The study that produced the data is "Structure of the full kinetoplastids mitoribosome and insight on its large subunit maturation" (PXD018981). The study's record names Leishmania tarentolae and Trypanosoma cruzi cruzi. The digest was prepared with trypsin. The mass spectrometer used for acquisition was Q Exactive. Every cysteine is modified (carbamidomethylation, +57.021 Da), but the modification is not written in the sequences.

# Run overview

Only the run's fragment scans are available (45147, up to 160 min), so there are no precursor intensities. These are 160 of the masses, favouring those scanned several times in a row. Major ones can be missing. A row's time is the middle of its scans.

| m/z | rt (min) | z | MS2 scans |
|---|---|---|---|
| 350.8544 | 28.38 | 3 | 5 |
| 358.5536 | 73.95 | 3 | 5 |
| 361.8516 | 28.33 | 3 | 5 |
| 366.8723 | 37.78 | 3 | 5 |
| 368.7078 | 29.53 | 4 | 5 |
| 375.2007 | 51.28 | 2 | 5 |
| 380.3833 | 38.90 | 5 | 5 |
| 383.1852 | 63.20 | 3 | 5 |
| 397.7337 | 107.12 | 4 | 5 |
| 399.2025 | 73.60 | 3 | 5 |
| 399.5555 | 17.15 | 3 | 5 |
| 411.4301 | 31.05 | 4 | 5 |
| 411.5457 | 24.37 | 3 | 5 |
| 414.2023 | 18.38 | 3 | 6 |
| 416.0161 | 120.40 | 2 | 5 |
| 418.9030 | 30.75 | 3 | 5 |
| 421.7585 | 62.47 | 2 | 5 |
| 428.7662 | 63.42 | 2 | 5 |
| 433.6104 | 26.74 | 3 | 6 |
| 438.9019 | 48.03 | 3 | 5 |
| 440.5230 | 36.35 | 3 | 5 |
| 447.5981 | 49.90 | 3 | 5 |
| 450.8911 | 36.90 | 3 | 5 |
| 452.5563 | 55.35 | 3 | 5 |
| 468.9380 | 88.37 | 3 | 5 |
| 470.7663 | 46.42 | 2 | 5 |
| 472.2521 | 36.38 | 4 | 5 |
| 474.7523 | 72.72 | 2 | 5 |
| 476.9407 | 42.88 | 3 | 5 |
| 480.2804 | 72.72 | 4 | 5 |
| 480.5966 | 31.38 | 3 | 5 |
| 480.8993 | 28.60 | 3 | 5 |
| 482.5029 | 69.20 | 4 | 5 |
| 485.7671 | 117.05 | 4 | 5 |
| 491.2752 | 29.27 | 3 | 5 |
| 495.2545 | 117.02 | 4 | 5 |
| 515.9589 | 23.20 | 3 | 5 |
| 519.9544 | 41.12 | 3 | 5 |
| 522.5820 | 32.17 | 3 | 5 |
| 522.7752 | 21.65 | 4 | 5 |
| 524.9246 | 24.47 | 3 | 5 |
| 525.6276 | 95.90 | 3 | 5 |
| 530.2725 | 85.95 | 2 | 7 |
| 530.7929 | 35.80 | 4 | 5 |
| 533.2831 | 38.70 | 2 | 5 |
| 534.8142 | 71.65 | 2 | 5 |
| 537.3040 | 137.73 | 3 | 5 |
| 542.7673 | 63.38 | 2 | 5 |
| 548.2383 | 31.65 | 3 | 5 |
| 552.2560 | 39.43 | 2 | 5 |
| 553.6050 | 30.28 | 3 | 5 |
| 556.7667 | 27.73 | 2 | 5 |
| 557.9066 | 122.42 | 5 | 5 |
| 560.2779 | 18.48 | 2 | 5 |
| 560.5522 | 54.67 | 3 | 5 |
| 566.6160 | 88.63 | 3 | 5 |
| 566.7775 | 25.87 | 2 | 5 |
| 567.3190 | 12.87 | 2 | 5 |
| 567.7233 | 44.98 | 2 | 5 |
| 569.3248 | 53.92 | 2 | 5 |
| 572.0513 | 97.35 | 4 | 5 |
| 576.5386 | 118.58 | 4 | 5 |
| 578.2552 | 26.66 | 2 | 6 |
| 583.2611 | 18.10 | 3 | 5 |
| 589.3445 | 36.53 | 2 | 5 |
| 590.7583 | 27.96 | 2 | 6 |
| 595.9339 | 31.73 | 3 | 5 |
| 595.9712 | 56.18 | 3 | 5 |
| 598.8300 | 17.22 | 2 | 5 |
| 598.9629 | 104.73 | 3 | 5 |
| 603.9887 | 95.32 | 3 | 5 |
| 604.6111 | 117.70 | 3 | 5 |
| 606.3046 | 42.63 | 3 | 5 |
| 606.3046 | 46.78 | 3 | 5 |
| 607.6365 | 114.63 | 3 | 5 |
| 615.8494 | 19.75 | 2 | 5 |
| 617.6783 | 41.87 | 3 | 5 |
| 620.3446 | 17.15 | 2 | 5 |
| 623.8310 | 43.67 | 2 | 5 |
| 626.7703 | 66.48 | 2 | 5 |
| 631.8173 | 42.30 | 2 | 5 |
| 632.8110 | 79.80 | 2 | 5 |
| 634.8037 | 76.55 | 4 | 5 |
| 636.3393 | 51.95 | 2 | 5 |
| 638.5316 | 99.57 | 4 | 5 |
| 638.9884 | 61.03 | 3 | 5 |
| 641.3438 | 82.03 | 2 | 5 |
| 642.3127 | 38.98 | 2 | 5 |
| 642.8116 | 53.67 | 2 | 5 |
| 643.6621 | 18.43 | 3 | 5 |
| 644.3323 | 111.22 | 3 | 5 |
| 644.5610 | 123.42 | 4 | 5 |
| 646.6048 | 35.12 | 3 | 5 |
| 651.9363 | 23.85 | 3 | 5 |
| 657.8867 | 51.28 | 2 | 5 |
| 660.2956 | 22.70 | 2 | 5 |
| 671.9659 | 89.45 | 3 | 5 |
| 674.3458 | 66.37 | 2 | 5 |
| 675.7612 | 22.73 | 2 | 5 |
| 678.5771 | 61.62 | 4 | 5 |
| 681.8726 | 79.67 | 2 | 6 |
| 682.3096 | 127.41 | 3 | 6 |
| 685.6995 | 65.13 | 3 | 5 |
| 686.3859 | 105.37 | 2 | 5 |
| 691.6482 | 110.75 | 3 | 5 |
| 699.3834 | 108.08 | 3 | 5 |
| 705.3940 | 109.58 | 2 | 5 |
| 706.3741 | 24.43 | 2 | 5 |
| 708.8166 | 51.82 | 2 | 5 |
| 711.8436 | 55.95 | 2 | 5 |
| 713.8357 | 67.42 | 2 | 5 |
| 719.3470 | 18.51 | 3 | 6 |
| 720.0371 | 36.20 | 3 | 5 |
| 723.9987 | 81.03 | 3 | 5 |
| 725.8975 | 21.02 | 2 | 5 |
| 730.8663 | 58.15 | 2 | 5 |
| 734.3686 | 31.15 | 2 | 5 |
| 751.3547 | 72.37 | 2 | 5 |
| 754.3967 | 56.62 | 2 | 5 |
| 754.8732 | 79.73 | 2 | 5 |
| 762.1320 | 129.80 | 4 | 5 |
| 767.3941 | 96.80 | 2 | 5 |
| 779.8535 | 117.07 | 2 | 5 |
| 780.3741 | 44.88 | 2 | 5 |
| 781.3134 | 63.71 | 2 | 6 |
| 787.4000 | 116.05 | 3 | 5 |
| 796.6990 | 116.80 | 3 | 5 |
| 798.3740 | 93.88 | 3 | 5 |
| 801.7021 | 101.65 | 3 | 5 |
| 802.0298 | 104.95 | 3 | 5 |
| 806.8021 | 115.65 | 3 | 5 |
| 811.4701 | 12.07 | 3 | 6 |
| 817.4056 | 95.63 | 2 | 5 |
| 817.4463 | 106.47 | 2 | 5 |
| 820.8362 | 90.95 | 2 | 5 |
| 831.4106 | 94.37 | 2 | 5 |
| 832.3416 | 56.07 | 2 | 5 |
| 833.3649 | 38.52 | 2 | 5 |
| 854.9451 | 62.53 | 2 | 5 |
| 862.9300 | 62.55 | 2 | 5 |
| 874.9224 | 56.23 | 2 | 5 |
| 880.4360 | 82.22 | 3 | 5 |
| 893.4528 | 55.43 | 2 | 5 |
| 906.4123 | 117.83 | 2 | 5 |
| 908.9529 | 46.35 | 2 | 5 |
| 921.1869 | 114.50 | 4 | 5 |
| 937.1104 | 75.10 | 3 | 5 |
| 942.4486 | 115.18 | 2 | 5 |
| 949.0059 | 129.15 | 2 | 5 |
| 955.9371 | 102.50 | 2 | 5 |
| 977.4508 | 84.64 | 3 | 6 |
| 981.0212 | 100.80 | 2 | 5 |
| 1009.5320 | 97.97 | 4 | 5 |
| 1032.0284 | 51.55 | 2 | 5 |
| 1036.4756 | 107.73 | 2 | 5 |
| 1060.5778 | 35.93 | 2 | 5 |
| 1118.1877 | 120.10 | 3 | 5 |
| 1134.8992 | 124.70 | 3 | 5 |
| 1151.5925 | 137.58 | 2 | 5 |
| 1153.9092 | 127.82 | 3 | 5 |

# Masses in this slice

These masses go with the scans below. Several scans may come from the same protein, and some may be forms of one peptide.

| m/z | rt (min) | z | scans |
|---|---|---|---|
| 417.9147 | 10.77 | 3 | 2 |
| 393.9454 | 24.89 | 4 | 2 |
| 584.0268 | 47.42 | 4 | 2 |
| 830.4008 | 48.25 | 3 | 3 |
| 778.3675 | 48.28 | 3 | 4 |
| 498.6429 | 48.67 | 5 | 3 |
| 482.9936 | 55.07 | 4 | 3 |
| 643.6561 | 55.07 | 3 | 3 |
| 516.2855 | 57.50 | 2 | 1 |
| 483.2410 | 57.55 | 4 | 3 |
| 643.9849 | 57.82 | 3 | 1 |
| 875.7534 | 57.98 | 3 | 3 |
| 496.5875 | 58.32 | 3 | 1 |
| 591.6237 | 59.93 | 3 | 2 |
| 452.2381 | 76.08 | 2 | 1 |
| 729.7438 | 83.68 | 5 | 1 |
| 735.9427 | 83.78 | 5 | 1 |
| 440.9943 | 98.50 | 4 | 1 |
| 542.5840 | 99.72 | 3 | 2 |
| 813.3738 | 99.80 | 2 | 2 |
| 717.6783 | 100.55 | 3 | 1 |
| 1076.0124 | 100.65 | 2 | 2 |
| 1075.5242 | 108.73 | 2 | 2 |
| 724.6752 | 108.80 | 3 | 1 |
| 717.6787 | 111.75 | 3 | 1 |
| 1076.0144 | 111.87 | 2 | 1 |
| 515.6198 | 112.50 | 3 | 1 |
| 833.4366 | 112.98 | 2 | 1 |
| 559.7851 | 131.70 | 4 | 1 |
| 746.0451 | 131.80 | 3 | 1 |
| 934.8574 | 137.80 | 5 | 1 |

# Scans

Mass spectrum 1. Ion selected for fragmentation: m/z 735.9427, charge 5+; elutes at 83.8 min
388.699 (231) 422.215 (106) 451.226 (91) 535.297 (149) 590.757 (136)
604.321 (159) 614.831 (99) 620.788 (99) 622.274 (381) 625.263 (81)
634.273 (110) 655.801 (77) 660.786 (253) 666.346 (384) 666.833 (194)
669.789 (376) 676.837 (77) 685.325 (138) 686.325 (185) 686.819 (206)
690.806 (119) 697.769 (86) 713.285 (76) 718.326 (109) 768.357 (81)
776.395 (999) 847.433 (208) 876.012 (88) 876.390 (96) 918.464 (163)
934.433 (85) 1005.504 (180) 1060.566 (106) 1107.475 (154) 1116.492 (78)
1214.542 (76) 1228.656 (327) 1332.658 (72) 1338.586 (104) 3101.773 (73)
Best candidate: KGHPSPSGADMDSAPPSSHAESTPVGGESAAPIDFER
Confidence in the match: 0.90
Alternatives: none
Source protein: a variant or close relative of Uncharacterized protein (C3747_13g43, A0A2V2XI05, Trypanosoma cruzi)
Ions assigned: y6(2+) at 388.699 | y3 at 451.226 | b12(2+) at 590.757 | b6 at 604.321 | b13-18(2+) at 625.263 | b13(2+) at 634.273 | b14-18(2+) at 660.786 | b14(2+) at 669.789 | y20(3+) at 686.325 | b15(2+) at 718.326 | y6 at 776.395 | y7 at 847.433 | y8 at 918.464 | b10 at 934.433 | y9 at 1005.504 | b23-18(2+) at 1107.475 | b23(2+) at 1116.492 | b25(2+) at 1214.542 | b14 at 1338.586

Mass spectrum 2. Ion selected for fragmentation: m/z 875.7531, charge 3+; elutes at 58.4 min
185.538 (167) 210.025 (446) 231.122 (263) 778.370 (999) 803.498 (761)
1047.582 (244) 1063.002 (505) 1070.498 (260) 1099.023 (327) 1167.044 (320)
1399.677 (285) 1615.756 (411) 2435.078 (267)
Best candidate: YKHAAAVMHSESGGKTSEAFTGETK selected as M+1
Confidence in the match: 0.60
Alternatives: none
Source protein: Uncharacterized protein (C3747_13g43, A0A2V2XI05, Trypanosoma cruzi), if the peptide is right
Ions assigned: y23(3+) at 778.370 | y21(2+) at 1063.002 | y10 at 1070.498 | y23(2+) at 1167.044 | y14 at 1399.677 | y16 at 1615.756

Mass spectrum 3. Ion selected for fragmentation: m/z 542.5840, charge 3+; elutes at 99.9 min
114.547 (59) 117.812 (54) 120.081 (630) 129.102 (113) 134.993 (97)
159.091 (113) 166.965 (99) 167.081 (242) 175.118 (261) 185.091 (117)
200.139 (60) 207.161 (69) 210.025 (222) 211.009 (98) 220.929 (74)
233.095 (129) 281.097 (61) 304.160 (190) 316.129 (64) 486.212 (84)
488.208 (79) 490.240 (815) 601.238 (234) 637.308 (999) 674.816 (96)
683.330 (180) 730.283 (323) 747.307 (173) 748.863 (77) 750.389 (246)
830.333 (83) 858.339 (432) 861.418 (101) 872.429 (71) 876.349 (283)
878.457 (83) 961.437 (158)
Best candidate: EMSRDEQLFWER
Confidence in the match: 0.99
Alternatives: none
Source protein: Uncharacterized protein (C3747_13g43, A0A2V2XI05, Trypanosoma cruzi)
Ions assigned: Imm-F at 120.081 | Imm-W at 159.091 | y1 at 175.118 | a2 at 233.095 | y2 at 304.160 | int(WE) at 316.129 | b4-18 at 486.212 | int(SRDE) at 488.208 | y3 at 490.240 | b5-18 at 601.238 | y4 at 637.308 | y10-17(2+) at 674.816 | y10(2+) at 683.330 | b6-18 at 730.283 | y5 at 750.389 | b7-18 at 858.339 | y6-17 at 861.418 | b7 at 876.349 | y6 at 878.457

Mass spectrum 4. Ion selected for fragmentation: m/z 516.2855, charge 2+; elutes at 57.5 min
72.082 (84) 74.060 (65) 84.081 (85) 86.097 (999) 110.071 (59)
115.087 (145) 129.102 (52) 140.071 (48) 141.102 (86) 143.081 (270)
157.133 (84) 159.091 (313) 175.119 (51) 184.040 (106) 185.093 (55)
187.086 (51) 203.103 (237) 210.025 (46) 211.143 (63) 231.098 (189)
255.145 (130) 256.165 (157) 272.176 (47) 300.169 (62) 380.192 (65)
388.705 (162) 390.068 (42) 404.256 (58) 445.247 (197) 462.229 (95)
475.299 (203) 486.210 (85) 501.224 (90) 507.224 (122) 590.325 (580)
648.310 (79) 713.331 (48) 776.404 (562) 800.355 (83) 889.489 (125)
Best candidate: AALWDATRK
Confidence in the match: 0.99
Alternatives: none
Source protein: Uncharacterized protein (C3747_13g43, A0A2V2XI05, Trypanosoma cruzi)
Ions assigned: Imm-T at 74.060 | Imm-K-17 at 84.081 | Imm-L/I at 86.097 | a2 at 115.087 | y1-18 at 129.102 | b2 at 143.081 | Imm-W at 159.091 | b3 at 256.165 | int(LW-28) at 272.176 | int(LW) at 300.169 | y6-17(2+) at 380.192 | y6(2+) at 388.705 | y7(2+) at 445.247 | y4 at 475.299 | y5 at 590.325 | y6 at 776.404 | y7 at 889.489

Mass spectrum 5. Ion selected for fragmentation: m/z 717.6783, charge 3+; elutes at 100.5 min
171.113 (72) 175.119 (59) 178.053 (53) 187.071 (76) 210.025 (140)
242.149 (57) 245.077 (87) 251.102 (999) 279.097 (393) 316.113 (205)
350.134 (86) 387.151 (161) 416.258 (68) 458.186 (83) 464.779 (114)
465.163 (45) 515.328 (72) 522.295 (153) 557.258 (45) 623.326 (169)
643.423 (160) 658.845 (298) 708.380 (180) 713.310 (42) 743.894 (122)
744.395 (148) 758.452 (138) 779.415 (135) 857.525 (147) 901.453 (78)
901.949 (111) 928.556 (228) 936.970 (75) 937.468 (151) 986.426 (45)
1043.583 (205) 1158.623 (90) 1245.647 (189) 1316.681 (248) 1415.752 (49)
Best candidate: DYADEAAVASDN(+0.98)AVDKVQLR
Confidence in the match: 0.99
Alternatives: none
Source protein: Uncharacterized protein (C3747_13g43, A0A2V2XI05, Trypanosoma cruzi)
Ions assigned: int(AV) at 171.113 | y1 at 175.119 | int(AD) at 187.071 | int(QL) at 242.149 | int(DE) at 245.077 | a2 at 251.102 | b2 at 279.097 | int(ADE) at 316.113 | b3 at 350.134 | int(ADEA) at 387.151 | y3 at 416.258 | y8(2+) at 464.779 | b4 at 465.163 | y4 at 515.328 | y9(2+) at 522.295 | y11(2+) at 623.326 | y5 at 643.423 | y12(2+) at 658.845 | y13(2+) at 708.380 | y14(2+) at 743.894 | y14(2+)+i at 744.395 | y6 at 758.452 | y15(2+) at 779.415 | y7 at 857.525 | y17(2+) at 901.453 | y17(2+)+i at 901.949 | y8 at 928.556 | y18(2+) at 936.970 | y18(2+)+i at 937.468 | y9 at 1043.583 | y10 at 1158.623 | y11 at 1245.647 | y12 at 1316.681 | y13 at 1415.752

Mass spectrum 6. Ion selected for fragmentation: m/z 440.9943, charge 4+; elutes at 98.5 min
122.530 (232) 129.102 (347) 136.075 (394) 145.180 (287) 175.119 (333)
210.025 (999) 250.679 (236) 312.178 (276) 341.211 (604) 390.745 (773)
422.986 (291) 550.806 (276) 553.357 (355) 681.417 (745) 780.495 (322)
Best candidate: (+42.01)-SFRYTNGLVGALKHR
Confidence in the match: 0.90
Alternatives: none
Source protein: Uncharacterized protein (C3747_13g43, A0A2V2XI05, Trypanosoma cruzi)
Ions assigned: Imm-Y at 136.075 | y1 at 175.119 | y2 at 312.178 | y6(2+) at 341.211 | y7(2+) at 390.745 | y4 at 553.357 | y6 at 681.417

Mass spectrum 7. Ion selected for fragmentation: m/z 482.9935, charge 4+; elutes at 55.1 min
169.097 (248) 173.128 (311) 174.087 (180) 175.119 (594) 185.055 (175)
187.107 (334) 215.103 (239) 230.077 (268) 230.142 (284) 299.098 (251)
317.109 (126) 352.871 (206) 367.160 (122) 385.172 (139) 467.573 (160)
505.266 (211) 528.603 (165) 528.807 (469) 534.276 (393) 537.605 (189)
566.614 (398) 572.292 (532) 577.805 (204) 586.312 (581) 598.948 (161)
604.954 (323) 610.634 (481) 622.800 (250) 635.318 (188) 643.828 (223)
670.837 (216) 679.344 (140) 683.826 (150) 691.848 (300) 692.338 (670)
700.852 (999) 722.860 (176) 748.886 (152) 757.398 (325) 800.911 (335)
Best candidate: VDNSLNDDAIRQEQRR
Confidence in the match: 0.99
Alternatives: none
Source protein: Uncharacterized protein (C3747_13g43, A0A2V2XI05, Trypanosoma cruzi)
Ions assigned: y1 at 175.119 | a2 at 187.107 | b2 at 215.103 | int(DN) at 230.077 | y3(2+) at 230.142 | int(DNS-18) at 299.098 | int(DNS) at 317.109 | y8(3+) at 352.871 | y11(3+) at 467.573 | y12(3+) at 505.266 | y8(2+) at 528.807 | y13(3+) at 534.276 | y14(3+) at 572.292 | y9-17(2+) at 577.805 | y9(2+) at 586.312 | y15(3+) at 610.634 | y10-17(2+) at 635.318 | y10(2+) at 643.828 | y11-18(2+) at 691.848 | y11-17(2+) at 692.338 | y11(2+) at 700.852 | y12-17(2+) at 748.886 | y12(2+) at 757.398 | y13(2+) at 800.911

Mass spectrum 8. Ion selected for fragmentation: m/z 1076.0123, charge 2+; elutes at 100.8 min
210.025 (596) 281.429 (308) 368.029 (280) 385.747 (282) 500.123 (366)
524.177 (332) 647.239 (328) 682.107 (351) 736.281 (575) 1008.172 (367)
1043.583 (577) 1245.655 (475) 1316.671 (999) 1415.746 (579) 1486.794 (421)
The same neutral mass as scan 5, in a different charge state and at about the same time. The peaks in common include that scan's y9, y11, y12 and y13.
Best candidate: DYADEAAVASDN(+0.98)AVDKVQLR
Confidence in the match: 0.55
Alternatives: DYADEAAVASDNAVDKVQ(+0.98)LR 0.20
Too few site-determining ions to place the modification firmly.
Source protein: Uncharacterized protein (C3747_13g43, A0A2V2XI05, Trypanosoma cruzi), if the peptide is right
Ions assigned, taking the likeliest candidate: b6-18 at 647.239 | b7 at 736.281 | y9 at 1043.583 | y11 at 1245.655 | y12 at 1316.671 | y13 at 1415.746 | y14 at 1486.794

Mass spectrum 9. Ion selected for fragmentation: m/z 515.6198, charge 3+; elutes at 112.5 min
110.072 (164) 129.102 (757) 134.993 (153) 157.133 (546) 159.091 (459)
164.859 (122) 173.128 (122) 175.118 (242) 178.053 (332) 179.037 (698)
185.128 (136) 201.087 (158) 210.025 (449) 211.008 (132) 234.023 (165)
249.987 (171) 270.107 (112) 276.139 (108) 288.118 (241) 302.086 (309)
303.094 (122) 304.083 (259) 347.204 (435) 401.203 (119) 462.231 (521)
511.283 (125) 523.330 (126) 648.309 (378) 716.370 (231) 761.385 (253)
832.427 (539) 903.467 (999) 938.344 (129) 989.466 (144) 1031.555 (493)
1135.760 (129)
Best candidate: IAESIKAALWDATR
Confidence in the match: 0.50
Alternatives: LAESIKAALWDATR 0.50
Leucine and isoleucine cannot be told apart here.
Source protein: Uncharacterized protein (C3747_13g43, A0A2V2XI05, Trypanosoma cruzi)
Ions assigned, taking the likeliest candidate: a2 at 157.133 | Imm-W at 159.091 | y1 at 175.118 | b2 at 185.128 | int(AE) at 201.087 | int(AES-18) at 270.107 | int(AES) at 288.118 | y3 at 347.204 | b4 at 401.203 | y4 at 462.231 | y5 at 648.309 | y13(2+) at 716.370 | y6 at 761.385 | y7 at 832.427 | y8 at 903.467 | y9 at 1031.555

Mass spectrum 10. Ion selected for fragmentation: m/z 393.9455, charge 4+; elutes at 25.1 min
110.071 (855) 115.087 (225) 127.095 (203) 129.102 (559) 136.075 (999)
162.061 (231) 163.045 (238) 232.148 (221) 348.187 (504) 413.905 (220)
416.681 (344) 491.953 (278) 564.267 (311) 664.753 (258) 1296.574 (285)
Best candidate: YKHAAAVMHSESGGK
Confidence in the match: 0.60
Alternatives: none
Source protein: Uncharacterized protein (C3747_13g43, A0A2V2XI05, Trypanosoma cruzi), if the peptide is right
Ions assigned: Imm-H at 110.071 | y1-18 at 129.102 | Imm-Y at 136.075 | y4 at 348.187 | y8(2+) at 416.681 | y6 at 564.267

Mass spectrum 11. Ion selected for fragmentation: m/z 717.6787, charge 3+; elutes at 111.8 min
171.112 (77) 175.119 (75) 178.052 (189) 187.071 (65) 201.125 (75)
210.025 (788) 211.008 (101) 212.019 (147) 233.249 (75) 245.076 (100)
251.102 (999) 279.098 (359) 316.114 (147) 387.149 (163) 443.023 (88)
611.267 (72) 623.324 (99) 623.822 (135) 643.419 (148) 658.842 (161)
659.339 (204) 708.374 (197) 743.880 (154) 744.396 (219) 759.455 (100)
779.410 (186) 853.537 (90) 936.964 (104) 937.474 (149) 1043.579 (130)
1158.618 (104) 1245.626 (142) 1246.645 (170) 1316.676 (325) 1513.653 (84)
The same precursor as scan 5, but 11 min later. Shared peaks include that scan's y10, y11, y11(2+), y12, y12(2+), y13(2+), y15(2+) and y18(2+).
Best candidate: DYADEAAVASDN(+0.98)AVDKVQLR
Confidence in the match: 0.85
Alternatives: none
Source protein: Uncharacterized protein (C3747_13g43, A0A2V2XI05, Trypanosoma cruzi)
Ions assigned: int(AV) at 171.112 | y1 at 175.119 | int(AD) at 187.071 | int(DE) at 245.076 | a2 at 251.102 | b2 at 279.098 | int(ADE) at 316.114 | int(ADEA) at 387.149 | y11(2+) at 623.324 | y11(2+)+i at 623.822 | y5 at 643.419 | y12(2+) at 658.842 | y12(2+)+i at 659.339 | y13(2+) at 708.374 | y15(2+) at 779.410 | y18(2+) at 936.964 | y18(2+)+i at 937.474 | y9 at 1043.579 | y10 at 1158.618 | y11 at 1245.626 | y12 at 1316.676

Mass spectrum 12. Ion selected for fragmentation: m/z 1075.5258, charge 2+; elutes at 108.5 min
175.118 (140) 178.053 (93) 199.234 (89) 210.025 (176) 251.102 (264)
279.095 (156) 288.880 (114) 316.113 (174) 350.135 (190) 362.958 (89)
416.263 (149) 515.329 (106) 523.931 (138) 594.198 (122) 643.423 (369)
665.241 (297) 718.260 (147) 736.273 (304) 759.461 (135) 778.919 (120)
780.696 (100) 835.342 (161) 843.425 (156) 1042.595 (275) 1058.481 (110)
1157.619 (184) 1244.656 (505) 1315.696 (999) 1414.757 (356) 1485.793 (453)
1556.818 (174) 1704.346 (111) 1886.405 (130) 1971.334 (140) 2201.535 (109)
Relative to scan 5, this peptide measures about 0.98 Da lighter. The peaks in common include scan 5's b2, b3, y1, y3, y4 and y5. Moved by the same mass, divided by the ion's charge: scan 5's y9 to 1042.595, y11 to 1244.656, y12 to 1315.696, y13 to 1414.757, y15(2+) to 778.919.
Best candidate: DYADEAAVASDNAVDKVQLR
Confidence in the match: 0.99
Alternatives: none
Source protein: Uncharacterized protein (C3747_13g43, A0A2V2XI05, Trypanosoma cruzi)
Ions assigned: y1 at 175.118 | a2 at 251.102 | b2 at 279.095 | int(ADE) at 316.113 | b3 at 350.135 | y3 at 416.263 | y4 at 515.329 | b5 at 594.198 | y5 at 643.423 | b6 at 665.241 | b7-18 at 718.260 | b7 at 736.273 | y15(2+) at 778.919 | b8 at 835.342 | y9 at 1042.595 | y10 at 1157.619 | y11 at 1244.656 | y12 at 1315.696 | y13 at 1414.757 | y14 at 1485.793 | y15 at 1556.818

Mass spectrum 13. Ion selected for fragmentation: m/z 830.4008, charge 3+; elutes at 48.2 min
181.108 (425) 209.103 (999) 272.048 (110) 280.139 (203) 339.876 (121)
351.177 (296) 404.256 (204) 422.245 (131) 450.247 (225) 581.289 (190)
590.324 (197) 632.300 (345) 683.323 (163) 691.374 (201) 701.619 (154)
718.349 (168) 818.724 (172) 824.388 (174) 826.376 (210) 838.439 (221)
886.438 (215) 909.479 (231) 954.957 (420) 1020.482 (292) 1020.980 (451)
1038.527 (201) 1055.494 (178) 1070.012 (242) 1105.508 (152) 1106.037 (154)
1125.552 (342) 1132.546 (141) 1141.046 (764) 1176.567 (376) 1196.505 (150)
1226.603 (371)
Best candidate: HAAAVMHSESGGKTSEAFTGETKR
Confidence in the match: 0.99
Alternatives: none
Source protein: Uncharacterized protein (C3747_13g43, A0A2V2XI05, Trypanosoma cruzi)
Ions assigned: a2 at 181.108 | b2 at 209.103 | b3 at 280.139 | b4 at 351.177 | y3 at 404.256 | b5 at 450.247 | b6 at 581.289 | y5 at 590.324 | b13(2+) at 632.300 | y6 at 691.374 | b7 at 718.349 | parent-18(3+) at 824.388 | b17(2+) at 826.376 | y7 at 838.439 | y17(2+) at 886.438 | y8 at 909.479 | y18(2+) at 954.957 | y19(2+) at 1020.482 | y19(2+)+i at 1020.980 | y9 at 1038.527 | y20(2+) at 1070.012 | y21(2+) at 1105.508 | y10 at 1125.552 | y22-17(2+) at 1132.546 | y22(2+) at 1141.046 | y23(2+) at 1176.567 | y11 at 1226.603

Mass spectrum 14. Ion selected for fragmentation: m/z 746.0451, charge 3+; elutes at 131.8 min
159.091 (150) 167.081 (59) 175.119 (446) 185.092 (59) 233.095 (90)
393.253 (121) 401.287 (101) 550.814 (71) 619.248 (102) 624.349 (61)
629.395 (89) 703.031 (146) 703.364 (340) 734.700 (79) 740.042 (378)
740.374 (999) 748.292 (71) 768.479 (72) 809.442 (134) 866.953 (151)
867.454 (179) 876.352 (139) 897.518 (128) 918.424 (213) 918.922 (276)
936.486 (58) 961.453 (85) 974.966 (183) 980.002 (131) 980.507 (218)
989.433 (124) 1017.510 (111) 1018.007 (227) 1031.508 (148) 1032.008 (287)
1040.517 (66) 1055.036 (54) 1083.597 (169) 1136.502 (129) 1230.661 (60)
Best candidate: EMSRDEQLFWERVELIR
Confidence in the match: 0.99
Alternatives: none
Source protein: Uncharacterized protein (C3747_13g43, A0A2V2XI05, Trypanosoma cruzi)
Ions assigned: Imm-W at 159.091 | y1 at 175.119 | a2 at 233.095 | y6(2+) at 393.253 | y3 at 401.287 | y8(2+) at 550.814 | b5 at 619.248 | y9(2+) at 624.349 | y5 at 629.395 | y16(3+) at 703.031 | y16(3+)+i at 703.364 | parent-18(3+) at 740.042 | parent-17(3+) at 740.374 | b6 at 748.292 | y6-17 at 768.479 | y12(2+) at 809.442 | y13(2+) at 866.953 | y13(2+)+i at 867.454 | b7 at 876.352 | y7-17 at 897.518 | b14(2+) at 918.424 | b14(2+)+i at 918.922 | y14-17(2+) at 936.486 | b15(2+) at 974.966 | y15-17(2+) at 980.002 | y15-17(2+)+i at 980.507 | b8 at 989.433 | b16(2+) at 1031.508 | b16(2+)+i at 1032.008 | y8-17 at 1083.597 | b9 at 1136.502 | y9-17 at 1230.661

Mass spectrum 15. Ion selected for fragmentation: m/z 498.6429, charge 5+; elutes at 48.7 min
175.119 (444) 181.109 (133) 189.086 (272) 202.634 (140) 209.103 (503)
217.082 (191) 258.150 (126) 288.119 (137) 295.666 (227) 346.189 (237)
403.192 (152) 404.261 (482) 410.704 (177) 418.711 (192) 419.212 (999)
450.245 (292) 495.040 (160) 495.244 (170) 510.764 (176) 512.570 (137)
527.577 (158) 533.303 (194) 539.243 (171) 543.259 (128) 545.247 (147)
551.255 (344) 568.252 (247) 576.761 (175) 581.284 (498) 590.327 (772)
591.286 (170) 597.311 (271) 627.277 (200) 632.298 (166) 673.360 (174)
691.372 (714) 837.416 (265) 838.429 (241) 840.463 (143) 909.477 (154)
Same neutral mass as scan 13, in a different charge state and at about the same time. Shared peaks include that scan's b2, b5, b6, b13(2+), y3, y5, y6 and y8.
Best candidate: HAAAVMHSESGGKTSEAFTGETKR
Confidence in the match: 0.99
Alternatives: none
Source protein: Uncharacterized protein (C3747_13g43, A0A2V2XI05, Trypanosoma cruzi)
Ions assigned: y1 at 175.119 | a2 at 181.109 | int(TS) at 189.086 | y3(2+) at 202.634 | b2 at 209.103 | int(SE) at 217.082 | y4-18(2+) at 258.150 | int(SEA) at 288.119 | y5(2+) at 295.666 | y6(2+) at 346.189 | b8(2+) at 403.192 | y3 at 404.261 | b5 at 450.245 | parent-18(5+) at 495.040 | parent-18(5+)+i at 495.244 | b16(3+) at 527.577 | y4 at 533.303 | b17(3+) at 551.255 | b12(2+) at 568.252 | b6 at 581.284 | y5 at 590.327 | y17(3+) at 591.286 | b13(2+) at 632.298 | y6-18 at 673.360 | y6 at 691.372 | y8 at 909.477

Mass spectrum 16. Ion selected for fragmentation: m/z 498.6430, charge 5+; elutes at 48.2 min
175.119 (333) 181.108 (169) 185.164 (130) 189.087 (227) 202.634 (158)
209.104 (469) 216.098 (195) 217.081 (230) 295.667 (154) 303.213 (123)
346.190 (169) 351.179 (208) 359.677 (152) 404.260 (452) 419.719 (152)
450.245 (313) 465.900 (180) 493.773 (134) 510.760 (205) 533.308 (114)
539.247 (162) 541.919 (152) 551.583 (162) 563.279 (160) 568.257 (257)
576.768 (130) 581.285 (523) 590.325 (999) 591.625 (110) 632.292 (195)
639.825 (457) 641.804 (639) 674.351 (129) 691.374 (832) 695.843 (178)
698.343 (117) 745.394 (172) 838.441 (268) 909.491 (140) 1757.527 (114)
The same precursor as scan 15 and at about the same time. Shared peaks include scan 15's y3, y3(2+), y4, y5, y5(2+), y6, y6(2+) and y8.
Best candidate: HAAAVMHSESGGKTSEAFTGETKR
Confidence in the match: 0.99
Alternatives: none
Source protein: Uncharacterized protein (C3747_13g43, A0A2V2XI05, Trypanosoma cruzi)
Ions assigned: y1 at 175.119 | a2 at 181.108 | int(TS) at 189.087 | y3(2+) at 202.634 | b2 at 209.104 | int(SE) at 217.081 | y5(2+) at 295.667 | y2 at 303.213 | y6(2+) at 346.190 | b4 at 351.179 | b7(2+) at 359.677 | y3 at 404.260 | y7(2+) at 419.719 | b5 at 450.245 | y9-18(2+) at 510.760 | y4 at 533.308 | y10(2+) at 563.279 | b12(2+) at 568.257 | b6 at 581.285 | y5 at 590.325 | b13(2+) at 632.292 | y6-17 at 674.351 | y6 at 691.374 | y7 at 838.441 | y8 at 909.491

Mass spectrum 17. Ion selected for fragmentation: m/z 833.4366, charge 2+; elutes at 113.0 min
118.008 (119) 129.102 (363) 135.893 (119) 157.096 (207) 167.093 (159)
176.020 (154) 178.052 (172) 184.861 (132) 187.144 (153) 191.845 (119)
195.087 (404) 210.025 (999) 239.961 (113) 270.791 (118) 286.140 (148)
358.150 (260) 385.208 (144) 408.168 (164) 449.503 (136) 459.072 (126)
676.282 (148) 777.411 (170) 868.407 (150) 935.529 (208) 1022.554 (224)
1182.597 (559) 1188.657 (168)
Best candidate: GVEVVCSGYGTVLAVR
Confidence in the match: 0.90
Alternatives: none
Source protein: Uncharacterized protein (C3747_13g43, A0A2V2XI05, Trypanosoma cruzi)
Ions assigned: a2 at 129.102 | b2 at 157.096 | b3 at 286.140 | b4 at 385.208 | y9 at 935.529 | y10 at 1022.554 | y11 at 1182.597

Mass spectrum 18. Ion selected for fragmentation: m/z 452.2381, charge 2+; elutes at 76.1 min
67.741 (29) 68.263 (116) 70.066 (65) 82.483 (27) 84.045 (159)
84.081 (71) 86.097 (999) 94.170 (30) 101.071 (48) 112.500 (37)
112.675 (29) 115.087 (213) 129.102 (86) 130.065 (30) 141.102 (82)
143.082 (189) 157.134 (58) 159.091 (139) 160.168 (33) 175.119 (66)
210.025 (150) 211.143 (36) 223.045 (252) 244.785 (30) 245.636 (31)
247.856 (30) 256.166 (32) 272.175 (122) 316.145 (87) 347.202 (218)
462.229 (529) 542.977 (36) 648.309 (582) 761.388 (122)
Compared with scan 4, this peptide measures about 128.09 Da lighter. The peaks in common include scan 4's b2 and b3. Shifted by that mass: that scan's y4 to 347.202 (y3 here), y5 to 462.229 (y4 here), y6 to 648.309 (y5 here), y7 to 761.388 (y6 here).
Best candidate: AALWDATR
Confidence in the match: 0.98
Alternatives: none
Source protein: Uncharacterized protein (C3747_13g43, A0A2V2XI05, Trypanosoma cruzi)
Ions assigned: Imm-L/I at 86.097 | a2 at 115.087 | b2 at 143.082 | Imm-W at 159.091 | y1 at 175.119 | b3 at 256.166 | y5-17(2+) at 316.145 | y3 at 347.202 | y4 at 462.229 | y5 at 648.309 | y6 at 761.388

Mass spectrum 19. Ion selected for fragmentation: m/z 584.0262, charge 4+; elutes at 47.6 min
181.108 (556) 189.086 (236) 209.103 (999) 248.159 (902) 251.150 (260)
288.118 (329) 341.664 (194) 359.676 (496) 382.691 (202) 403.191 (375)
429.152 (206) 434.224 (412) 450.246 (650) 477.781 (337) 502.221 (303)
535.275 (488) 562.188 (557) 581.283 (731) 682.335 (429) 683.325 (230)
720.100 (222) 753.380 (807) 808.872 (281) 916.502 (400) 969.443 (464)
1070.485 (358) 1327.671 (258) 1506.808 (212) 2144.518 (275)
Compared with scan 15, the neutral mass is about 156.10 Da lighter. Shared peaks include scan 15's b2, b5, b6 and b8(2+). Moved by the same mass: scan 15's y3 to 248.159 (y2 here), y5 to 434.224 (y4 here), y6 to 535.275 (y5 here), y8 to 753.380 (y7 here).
Best candidate: HAAAVMHSESGGKTSEAFTGETK
Confidence in the match: 0.99
Alternatives: none
Source protein: Uncharacterized protein (C3747_13g43, A0A2V2XI05, Trypanosoma cruzi)
Ions assigned: a2 at 181.108 | int(TS) at 189.086 | b2 at 209.103 | y2 at 248.159 | int(SEA) at 288.118 | b7(2+) at 359.676 | b8(2+) at 403.191 | y4 at 434.224 | b5 at 450.246 | b10-18(2+) at 502.221 | y5 at 535.275 | b6 at 581.283 | y6 at 682.335 | y7 at 753.380 | y9 at 969.443 | y10 at 1070.485

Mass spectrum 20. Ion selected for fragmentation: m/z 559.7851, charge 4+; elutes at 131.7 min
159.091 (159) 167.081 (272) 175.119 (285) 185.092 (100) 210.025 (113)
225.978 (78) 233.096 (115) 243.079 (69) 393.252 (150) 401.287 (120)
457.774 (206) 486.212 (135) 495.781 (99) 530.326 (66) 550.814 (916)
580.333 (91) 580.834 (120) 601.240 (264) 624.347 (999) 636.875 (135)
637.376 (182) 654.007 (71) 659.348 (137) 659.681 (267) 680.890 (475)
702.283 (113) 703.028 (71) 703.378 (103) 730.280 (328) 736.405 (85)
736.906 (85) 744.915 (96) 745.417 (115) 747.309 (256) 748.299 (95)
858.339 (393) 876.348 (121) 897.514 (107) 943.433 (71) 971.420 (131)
The same neutral mass as scan 14, in a different charge state and at about the same time. Shared peaks include that scan's b7, y1, y3, y6(2+), y8(2+), y9(2+) and y16(3+).
Best candidate: EMSRDEQLFWERVELIR
Confidence in the match: 0.99
Alternatives: none
Source protein: Uncharacterized protein (C3747_13g43, A0A2V2XI05, Trypanosoma cruzi)
Ions assigned: Imm-W at 159.091 | y1 at 175.119 | a2 at 233.096 | b2-18 at 243.079 | y6(2+) at 393.252 | y3 at 401.287 | y7(2+) at 457.774 | b4-18 at 486.212 | y4 at 530.326 | y8(2+) at 550.814 | b5-18 at 601.240 | y9(2+) at 624.347 | y15(3+) at 659.348 | y15(3+)+i at 659.681 | y10(2+) at 680.890 | y16(3+) at 703.028 | b6-18 at 730.280 | y11-17(2+) at 736.405 | y11-17(2+)+i at 736.906 | y11(2+) at 744.915 | y11(2+)+i at 745.417 | b7-18 at 858.339 | b7 at 876.348 | y7-17 at 897.514 | b8-18 at 971.420

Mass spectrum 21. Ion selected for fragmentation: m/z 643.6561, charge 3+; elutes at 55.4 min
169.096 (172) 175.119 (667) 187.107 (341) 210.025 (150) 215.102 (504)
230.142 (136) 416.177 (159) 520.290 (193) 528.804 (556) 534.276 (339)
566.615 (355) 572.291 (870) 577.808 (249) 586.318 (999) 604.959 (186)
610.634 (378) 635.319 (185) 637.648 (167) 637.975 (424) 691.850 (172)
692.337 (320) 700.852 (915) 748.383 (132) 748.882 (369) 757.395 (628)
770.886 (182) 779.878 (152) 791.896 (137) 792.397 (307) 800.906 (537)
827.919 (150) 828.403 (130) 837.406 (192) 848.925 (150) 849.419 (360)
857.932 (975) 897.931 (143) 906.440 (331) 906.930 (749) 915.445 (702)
The same neutral mass as scan 7, in a different charge state and at about the same time. Recurring here: scan 7's y8(2+), y9(2+), y11(2+), y12(2+), y13(2+), y13(3+), y14(3+) and y15(3+).
Best candidate: VDNSLNDDAIRQEQRR
Confidence in the match: 0.99
Alternatives: none
Source protein: Uncharacterized protein (C3747_13g43, A0A2V2XI05, Trypanosoma cruzi)
Ions assigned: y1 at 175.119 | a2 at 187.107 | b2 at 215.102 | y3(2+) at 230.142 | b4 at 416.177 | y8-17(2+) at 520.290 | y8(2+) at 528.804 | y13(3+) at 534.276 | y14(3+) at 572.291 | y9-17(2+) at 577.808 | y9(2+) at 586.318 | y15(3+) at 610.634 | y10-17(2+) at 635.319 | parent-18(3+) at 637.648 | parent-17(3+) at 637.975 | y11-18(2+) at 691.850 | y11-17(2+) at 692.337 | y11(2+) at 700.852 | y12-18(2+) at 748.383 | y12-17(2+) at 748.882 | y12(2+) at 757.395 | y13-17(2+) at 792.397 | y13(2+) at 800.906 | y14-18(2+) at 848.925 | y14-17(2+) at 849.419 | y14(2+) at 857.932 | y15-18(2+) at 906.440 | y15-17(2+) at 906.930 | y15(2+) at 915.445

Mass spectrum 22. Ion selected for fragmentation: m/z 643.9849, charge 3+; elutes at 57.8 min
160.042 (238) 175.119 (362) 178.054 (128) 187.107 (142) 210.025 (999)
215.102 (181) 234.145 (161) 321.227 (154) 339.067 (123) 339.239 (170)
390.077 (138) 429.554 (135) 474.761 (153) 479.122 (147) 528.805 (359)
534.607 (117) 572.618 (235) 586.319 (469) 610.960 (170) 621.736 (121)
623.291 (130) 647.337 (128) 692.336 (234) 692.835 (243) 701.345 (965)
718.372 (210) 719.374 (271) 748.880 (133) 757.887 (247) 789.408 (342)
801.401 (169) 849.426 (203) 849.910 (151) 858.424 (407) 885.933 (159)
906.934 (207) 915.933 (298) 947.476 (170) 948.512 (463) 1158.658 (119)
Against scan 21, this peptide measures about 0.99 Da heavier. The peaks in common include scan 21's b2, y1, y8(2+) and y9(2+). Shifted by that mass, divided by the ion's charge: scan 21's y11(2+) to 701.345, y12(2+) to 757.887, y13(2+) to 801.401, y13(3+) to 534.607, y14(2+) to 858.424.
Best candidate: VDNSLN(+0.98)DDAIRQEQRR
Confidence in the match: 0.95
Alternatives: none
Source protein: Uncharacterized protein (C3747_13g43, A0A2V2XI05, Trypanosoma cruzi)
Ions assigned: y1 at 175.119 | a2 at 187.107 | b2 at 215.102 | y8(2+) at 528.805 | y13(3+) at 534.607 | y14(3+) at 572.618 | y9(2+) at 586.319 | y15(3+) at 610.960 | y11-18(2+) at 692.336 | y11-17(2+) at 692.835 | y11(2+) at 701.345 | y12-18(2+) at 748.880 | y12(2+) at 757.887 | y13(2+) at 801.401 | y14-18(2+) at 849.426 | y14-17(2+) at 849.910 | y14(2+) at 858.424 | y15-18(2+) at 906.934 | y15(2+) at 915.933

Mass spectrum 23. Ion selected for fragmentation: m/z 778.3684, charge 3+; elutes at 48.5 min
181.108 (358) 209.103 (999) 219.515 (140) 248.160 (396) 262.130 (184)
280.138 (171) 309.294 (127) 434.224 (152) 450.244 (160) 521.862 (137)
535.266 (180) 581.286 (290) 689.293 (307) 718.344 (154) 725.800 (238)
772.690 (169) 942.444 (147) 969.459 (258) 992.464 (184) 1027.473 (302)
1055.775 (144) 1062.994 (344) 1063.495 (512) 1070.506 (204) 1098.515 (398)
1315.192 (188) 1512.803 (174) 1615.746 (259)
The same neutral mass as scan 19, at another charge. Recurring here: that scan's b2, b5, b6, y2, y4, y5, y9 and y10.
Best candidate: HAAAVMHSESGGKTSEAFTGETK
Confidence in the match: 0.99
Alternatives: none
Source protein: Uncharacterized protein (C3747_13g43, A0A2V2XI05, Trypanosoma cruzi)
Ions assigned: a2 at 181.108 | b2 at 209.103 | y2 at 248.160 | b3-18 at 262.130 | b3 at 280.138 | y4 at 434.224 | b5 at 450.244 | y5 at 535.266 | b6 at 581.286 | b7 at 718.344 | parent-17(3+) at 772.690 | y9 at 969.459 | y20(2+) at 1027.473 | y21(2+) at 1062.994 | y21(2+)+i at 1063.495 | y10 at 1070.506 | y22(2+) at 1098.515 | y16 at 1615.746

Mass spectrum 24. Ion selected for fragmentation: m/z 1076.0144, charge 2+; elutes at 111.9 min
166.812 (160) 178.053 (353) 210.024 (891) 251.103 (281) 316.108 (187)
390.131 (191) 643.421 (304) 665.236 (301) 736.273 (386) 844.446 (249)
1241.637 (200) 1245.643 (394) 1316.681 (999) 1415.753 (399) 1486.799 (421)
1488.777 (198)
Same neutral mass as scan 11, in a different charge state and at about the same time. Shared peaks include that scan's y5, y11 and y12.
Best candidate: DYADEAAVASDN(+0.98)AVDKVQLR
Confidence in the match: 0.70
Alternatives: none
Source protein: Uncharacterized protein (C3747_13g43, A0A2V2XI05, Trypanosoma cruzi), if the peptide is right
Ions assigned: a2 at 251.103 | y5 at 643.421 | b6 at 665.236 | b7 at 736.273 | y11 at 1245.643 | y12 at 1316.681 | y13 at 1415.753 | y14 at 1486.799

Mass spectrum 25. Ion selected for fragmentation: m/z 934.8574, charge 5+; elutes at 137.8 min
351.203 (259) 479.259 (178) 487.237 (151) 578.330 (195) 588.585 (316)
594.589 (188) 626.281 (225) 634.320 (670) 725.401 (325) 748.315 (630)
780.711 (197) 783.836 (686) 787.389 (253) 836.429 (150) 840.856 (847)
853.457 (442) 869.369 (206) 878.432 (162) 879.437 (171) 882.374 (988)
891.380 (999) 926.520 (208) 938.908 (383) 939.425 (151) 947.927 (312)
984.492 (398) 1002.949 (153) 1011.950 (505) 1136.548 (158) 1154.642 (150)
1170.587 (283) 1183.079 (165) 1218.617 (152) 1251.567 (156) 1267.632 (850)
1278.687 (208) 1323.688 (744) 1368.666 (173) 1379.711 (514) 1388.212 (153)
Best candidate: AQAHLEHWYDEDANTLQPLAFEALKHEAATPWMQFVQFGK selected as M+2
Confidence in the match: 0.99
Alternatives: none
Source protein: Uncharacterized protein (C3747_13g43, A0A2V2XI05, Trypanosoma cruzi)
Ions assigned: y3 at 351.203 | y4 at 479.259 | b8(2+) at 487.237 | y5 at 578.330 | b15(3+) at 594.589 | b10(2+) at 626.281 | y10(2+) at 634.320 | y6 at 725.401 | b12(2+) at 748.315 | b13(2+) at 783.836 | b7 at 787.389 | y7-17 at 836.429 | b14(2+) at 840.856 | y7 at 853.457 | b15-18(2+) at 882.374 | b15(2+) at 891.380 | b16-18(2+) at 938.908 | b16(2+) at 947.927 | y8 at 984.492 | b17-18(2+) at 1002.949 | b17(2+) at 1011.950 | y9 at 1170.587 | y20(2+) at 1183.079 | y21(2+) at 1218.617 | b10 at 1251.567 | y10 at 1267.632 | y23(2+) at 1323.688 | y11 at 1368.666

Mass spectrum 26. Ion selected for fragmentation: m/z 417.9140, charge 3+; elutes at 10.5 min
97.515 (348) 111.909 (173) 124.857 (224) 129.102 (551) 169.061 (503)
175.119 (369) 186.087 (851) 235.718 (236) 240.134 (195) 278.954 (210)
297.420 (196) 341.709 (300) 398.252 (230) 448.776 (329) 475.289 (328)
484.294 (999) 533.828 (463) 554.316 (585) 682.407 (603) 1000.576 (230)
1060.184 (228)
Best candidate: GQVATIKGGHKR
Confidence in the match: 0.99
Alternatives: none
Source protein: Uncharacterized protein (C3747_13g43, A0A2V2XI05, Trypanosoma cruzi)
Ions assigned: b2-17 at 169.061 | y1 at 175.119 | b2 at 186.087 | y6(2+) at 341.709 | y7(2+) at 398.252 | y8(2+) at 448.776 | y9-18(2+) at 475.289 | y9(2+) at 484.294 | y10(2+) at 533.828 | y5 at 554.316 | y6 at 682.407

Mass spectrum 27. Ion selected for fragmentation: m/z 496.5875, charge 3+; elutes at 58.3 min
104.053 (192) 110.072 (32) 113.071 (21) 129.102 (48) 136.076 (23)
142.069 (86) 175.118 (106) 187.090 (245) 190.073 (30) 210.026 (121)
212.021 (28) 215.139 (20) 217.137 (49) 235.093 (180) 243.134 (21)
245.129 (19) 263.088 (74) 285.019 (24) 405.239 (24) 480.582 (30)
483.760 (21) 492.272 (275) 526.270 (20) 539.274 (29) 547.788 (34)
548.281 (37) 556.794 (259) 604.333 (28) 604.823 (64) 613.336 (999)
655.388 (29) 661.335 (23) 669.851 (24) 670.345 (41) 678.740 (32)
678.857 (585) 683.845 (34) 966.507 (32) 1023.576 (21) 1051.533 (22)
Best candidate: MMLESSHRELVR
Confidence in the match: 0.99
Alternatives: none
Source protein: Uncharacterized protein (C3747_13g43, A0A2V2XI05, Trypanosoma cruzi)
Ions assigned: Imm-M at 104.053 | Imm-H at 110.072 | y1 at 175.118 | int(LE-28) at 215.139 | int(ML-28) at 217.137 | a2 at 235.093 | int(LE) at 243.134 | int(ML) at 245.129 | b2 at 263.088 | y6(2+) at 405.239 | y8-17(2+) at 483.760 | y8(2+) at 492.272 | y9-18(2+) at 547.788 | y9-17(2+) at 548.281 | y9(2+) at 556.794 | y10-18(2+) at 604.333 | y10-17(2+) at 604.823 | y10(2+) at 613.336 | y5-17 at 655.388 | y11-18(2+) at 669.851 | y11-17(2+) at 670.345 | y11(2+) at 678.857 | y8-17 at 966.507

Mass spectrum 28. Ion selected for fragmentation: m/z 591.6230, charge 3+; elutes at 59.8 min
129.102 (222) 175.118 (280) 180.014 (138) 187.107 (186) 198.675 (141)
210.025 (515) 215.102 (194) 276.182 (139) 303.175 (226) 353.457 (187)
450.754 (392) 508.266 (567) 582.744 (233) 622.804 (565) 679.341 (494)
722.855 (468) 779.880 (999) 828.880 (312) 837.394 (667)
Compared with scan 7, the neutral mass is about 156.10 Da lighter. Shared peaks include scan 7's b2 and y1. Moved by the same mass, divided by the ion's charge: scan 7's y8(2+) to 450.754 (y7(2+) here), y9(2+) to 508.266 (y8(2+) here), y11(2+) to 622.804 (y10(2+) here), y12(2+) to 679.341 (y11(2+) here), y13(2+) to 722.855 (y12(2+) here).
Best candidate: VDNSLNDDAIRQEQR
Confidence in the match: 0.99
Alternatives: none
Source protein: Uncharacterized protein (C3747_13g43, A0A2V2XI05, Trypanosoma cruzi)
Ions assigned: y1 at 175.118 | a2 at 187.107 | b2 at 215.102 | y2 at 303.175 | y7(2+) at 450.754 | y8(2+) at 508.266 | y10(2+) at 622.804 | y11(2+) at 679.341 | y12(2+) at 722.855 | y13(2+) at 779.880 | y14-17(2+) at 828.880 | y14(2+) at 837.394

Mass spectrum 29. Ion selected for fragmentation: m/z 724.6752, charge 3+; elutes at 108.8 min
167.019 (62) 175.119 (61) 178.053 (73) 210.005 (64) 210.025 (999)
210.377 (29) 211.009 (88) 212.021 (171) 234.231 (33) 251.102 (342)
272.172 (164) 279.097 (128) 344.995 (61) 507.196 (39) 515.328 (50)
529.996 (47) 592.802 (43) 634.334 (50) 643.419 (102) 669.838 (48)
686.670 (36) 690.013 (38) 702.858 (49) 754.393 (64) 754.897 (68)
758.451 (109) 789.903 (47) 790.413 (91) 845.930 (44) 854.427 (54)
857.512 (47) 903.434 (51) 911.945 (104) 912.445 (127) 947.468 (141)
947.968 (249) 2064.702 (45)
Relative to scan 12, the neutral mass is about 21.97 Da heavier. Shared peaks include scan 12's b2, y1, y4 and y5. Moved by the same mass, divided by the ion's charge: that scan's y15(2+) to 789.903.
Best candidate: DYADEAAVASDNAVDKVQLR and a sodium ion in place of a proton (+21.982 Da), position not fixed by the fragments
Confidence in the match: 0.90
Alternatives: none
Source protein: Uncharacterized protein (C3747_13g43, A0A2V2XI05, Trypanosoma cruzi)
Ions assigned: y1 at 175.119 | a2 at 251.102 | b2 at 279.097 | y4 at 515.328 | y5 at 643.419 | y14(2+) at 754.393 | y14(2+)+i at 754.897 | y6 at 758.451 | y15(2+) at 789.903 | y16-17(2+) at 845.930 | y16(2+) at 854.427 | y7 at 857.512 | y17-17(2+) at 903.434 | y17(2+) at 911.945 | y17(2+)+i at 912.445 | y18(2+) at 947.468 | y18(2+)+i at 947.968

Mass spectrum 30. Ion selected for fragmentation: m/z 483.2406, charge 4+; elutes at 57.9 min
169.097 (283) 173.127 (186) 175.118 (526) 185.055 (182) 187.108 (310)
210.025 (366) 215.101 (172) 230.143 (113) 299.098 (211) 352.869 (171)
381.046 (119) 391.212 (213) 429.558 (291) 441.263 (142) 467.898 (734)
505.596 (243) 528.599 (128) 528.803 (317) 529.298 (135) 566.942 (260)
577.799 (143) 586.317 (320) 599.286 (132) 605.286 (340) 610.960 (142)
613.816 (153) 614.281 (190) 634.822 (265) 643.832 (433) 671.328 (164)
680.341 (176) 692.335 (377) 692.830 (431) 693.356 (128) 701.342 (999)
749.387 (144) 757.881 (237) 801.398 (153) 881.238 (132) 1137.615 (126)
Same neutral mass as scan 22, in a different charge state and at about the same time. The peaks in common include that scan's b2, y1, y8(2+), y9(2+), y11(2+), y12(2+), y13(2+) and y15(3+).
Best candidate: VDNSLN(+0.98)DDAIRQEQRR
Confidence in the match: 0.99
Alternatives: none
Source protein: Uncharacterized protein (C3747_13g43, A0A2V2XI05, Trypanosoma cruzi)
Ions assigned: y1 at 175.118 | a2 at 187.108 | b2 at 215.101 | y3(2+) at 230.143 | y8(3+) at 352.869 | y9(3+) at 391.212 | y10(3+) at 429.558 | y11(3+) at 467.898 | y12(3+) at 505.596 | y8(2+) at 528.803 | y9-17(2+) at 577.799 | y9(2+) at 586.317 | y15(3+) at 610.960 | y10-18(2+) at 634.822 | y10(2+) at 643.832 | y11-18(2+) at 692.335 | y11-17(2+) at 692.830 | y11(2+) at 701.342 | y12-17(2+) at 749.387 | y12(2+) at 757.881 | y13(2+) at 801.398

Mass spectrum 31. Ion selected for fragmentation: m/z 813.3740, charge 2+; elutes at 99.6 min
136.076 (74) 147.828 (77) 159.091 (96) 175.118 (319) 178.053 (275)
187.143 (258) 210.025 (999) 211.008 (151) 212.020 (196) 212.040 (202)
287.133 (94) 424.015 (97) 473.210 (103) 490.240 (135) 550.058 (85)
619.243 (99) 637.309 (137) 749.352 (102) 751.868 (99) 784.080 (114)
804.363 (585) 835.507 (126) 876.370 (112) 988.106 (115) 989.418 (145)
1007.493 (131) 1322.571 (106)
Same neutral mass as scan 3, at another charge and at about the same time. The peaks in common include scan 3's y1, y3 and y4.
Best candidate: EMSRDEQLFWER
Confidence in the match: 0.90
Alternatives: none
Source protein: Uncharacterized protein (C3747_13g43, A0A2V2XI05, Trypanosoma cruzi)
Ions assigned: Imm-W at 159.091 | y1 at 175.118 | y2-17 at 287.133 | y3-17 at 473.210 | y3 at 490.240 | b5 at 619.243 | y4 at 637.309 | parent-18(2+) at 804.363 | b8 at 989.418 | y7 at 1007.493 | b10 at 1322.571

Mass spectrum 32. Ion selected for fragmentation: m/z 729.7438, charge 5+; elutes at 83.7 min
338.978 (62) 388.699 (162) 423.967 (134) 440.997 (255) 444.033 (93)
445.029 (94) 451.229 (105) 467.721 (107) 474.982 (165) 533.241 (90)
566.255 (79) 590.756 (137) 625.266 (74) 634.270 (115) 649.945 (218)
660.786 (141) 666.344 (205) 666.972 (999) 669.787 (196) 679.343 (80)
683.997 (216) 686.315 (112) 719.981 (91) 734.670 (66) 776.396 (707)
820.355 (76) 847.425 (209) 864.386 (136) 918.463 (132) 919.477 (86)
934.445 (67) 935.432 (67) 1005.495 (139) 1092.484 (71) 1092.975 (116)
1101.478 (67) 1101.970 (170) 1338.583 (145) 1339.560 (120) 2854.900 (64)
Best candidate: KGHPSPSGADMDSAPPSSHAEGTPVGGQSAAPLDFER
Confidence in the match: 0.90
Alternatives: none
Source protein: Uncharacterized protein (C3747_13g43, A0A2V2XI05, Trypanosoma cruzi)
Ions assigned: y6(2+) at 388.699 | y3 at 451.229 | b10(2+) at 467.721 | b11(2+) at 533.241 | y4 at 566.255 | b12(2+) at 590.756 | b13-18(2+) at 625.266 | b13(2+) at 634.270 | b14-18(2+) at 660.786 | b14(2+) at 669.787 | y5 at 679.343 | y6 at 776.396 | y7 at 847.425 | y8 at 918.463 | b10 at 934.445 | y9 at 1005.495 | b23-18(2+) at 1092.484 | b23-17(2+) at 1092.975 | b23(2+) at 1101.478 | b23(2+)+i at 1101.970 | b14 at 1338.583

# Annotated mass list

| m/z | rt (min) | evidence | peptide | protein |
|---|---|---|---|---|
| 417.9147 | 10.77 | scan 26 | GQVATIKGGHKR | Uncharacterized protein (A0A2V2XI05) |
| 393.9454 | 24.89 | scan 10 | YKHAAAVMHSESGGK (uncertain) | Uncharacterized protein (A0A2V2XI05), if the peptide is right |
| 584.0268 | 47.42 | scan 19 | HAAAVMHSESGGKTSEAFTGETK | Uncharacterized protein (A0A2V2XI05) |
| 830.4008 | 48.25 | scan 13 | HAAAVMHSESGGKTSEAFTGETKR | Uncharacterized protein (A0A2V2XI05) |
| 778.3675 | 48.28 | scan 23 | HAAAVMHSESGGKTSEAFTGETK | Uncharacterized protein (A0A2V2XI05) |
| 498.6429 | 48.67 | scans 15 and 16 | HAAAVMHSESGGKTSEAFTGETKR | Uncharacterized protein (A0A2V2XI05) |
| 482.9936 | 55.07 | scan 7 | VDNSLNDDAIRQEQRR | Uncharacterized protein (A0A2V2XI05) |
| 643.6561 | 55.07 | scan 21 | VDNSLNDDAIRQEQRR | Uncharacterized protein (A0A2V2XI05) |
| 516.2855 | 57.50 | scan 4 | AALWDATRK | Uncharacterized protein (A0A2V2XI05) |
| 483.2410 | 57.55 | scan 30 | VDNSLN(+0.98)DDAIRQEQRR | Uncharacterized protein (A0A2V2XI05) |
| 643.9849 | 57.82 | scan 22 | VDNSLN(+0.98)DDAIRQEQRR | Uncharacterized protein (A0A2V2XI05) |
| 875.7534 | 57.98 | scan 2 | YKHAAAVMHSESGGKTSEAFTGETK selected as M+1 (uncertain) | Uncharacterized protein (A0A2V2XI05), if the peptide is right |
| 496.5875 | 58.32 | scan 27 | MMLESSHRELVR | Uncharacterized protein (A0A2V2XI05) |
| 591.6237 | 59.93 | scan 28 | VDNSLNDDAIRQEQR | Uncharacterized protein (A0A2V2XI05) |
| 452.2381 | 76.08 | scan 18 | AALWDATR | Uncharacterized protein (A0A2V2XI05) |
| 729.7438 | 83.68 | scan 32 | KGHPSPSGADMDSAPPSSHAEGTPVGGQSAAPLDFER | Uncharacterized protein (A0A2V2XI05) |
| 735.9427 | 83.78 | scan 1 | KGHPSPSGADMDSAPPSSHAESTPVGGESAAPIDFER | a variant or close relative of Uncharacterized protein (A0A2V2XI05) |
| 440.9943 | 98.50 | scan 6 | (+42.01)-SFRYTNGLVGALKHR | Uncharacterized protein (A0A2V2XI05) |
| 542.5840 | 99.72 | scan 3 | EMSRDEQLFWER | Uncharacterized protein (A0A2V2XI05) |
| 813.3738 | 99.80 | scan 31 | EMSRDEQLFWER | Uncharacterized protein (A0A2V2XI05) |
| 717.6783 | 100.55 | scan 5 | DYADEAAVASDN(+0.98)AVDKVQLR | Uncharacterized protein (A0A2V2XI05) |
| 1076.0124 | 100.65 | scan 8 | DYADEAAVASDN(+0.98)AVDKVQLR (uncertain) | Uncharacterized protein (A0A2V2XI05), if the peptide is right |
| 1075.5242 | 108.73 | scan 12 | DYADEAAVASDNAVDKVQLR | Uncharacterized protein (A0A2V2XI05) |
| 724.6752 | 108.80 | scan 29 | DYADEAAVASDNAVDKVQLR and a sodium ion in place of a proton (+21.982 Da), position not fixed by the fragments | Uncharacterized protein (A0A2V2XI05) |
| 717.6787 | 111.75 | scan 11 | DYADEAAVASDN(+0.98)AVDKVQLR | Uncharacterized protein (A0A2V2XI05) |
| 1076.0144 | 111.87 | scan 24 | DYADEAAVASDN(+0.98)AVDKVQLR (uncertain) | Uncharacterized protein (A0A2V2XI05), if the peptide is right |
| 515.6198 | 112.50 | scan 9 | IAESIKAALWDATR (I or L uncertain) | Uncharacterized protein (A0A2V2XI05) |
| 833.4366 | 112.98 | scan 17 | GVEVVCSGYGTVLAVR | Uncharacterized protein (A0A2V2XI05) |
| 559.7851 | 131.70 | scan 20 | EMSRDEQLFWERVELIR | Uncharacterized protein (A0A2V2XI05) |
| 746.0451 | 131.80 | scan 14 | EMSRDEQLFWERVELIR | Uncharacterized protein (A0A2V2XI05) |
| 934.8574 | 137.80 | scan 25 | AQAHLEHWYDEDANTLQPLAFEALKHEAATPWMQFVQFGK selected as M+2 | Uncharacterized protein (A0A2V2XI05) |

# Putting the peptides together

- Scans 1, 3, 4, 5, 6, 7, 9, 11, 12, 13, 14, 15, 16, 17, 18, 19, 20, 21, 22, 23, 25, 26, 27, 28, 29, 30, 31 and 32: 17 peptides of Uncharacterized protein (C3747_13g43, A0A2V2XI05, Trypanosoma cruzi) or of its close relatives. Scans 2, 8, 10 and 24 may belong here too.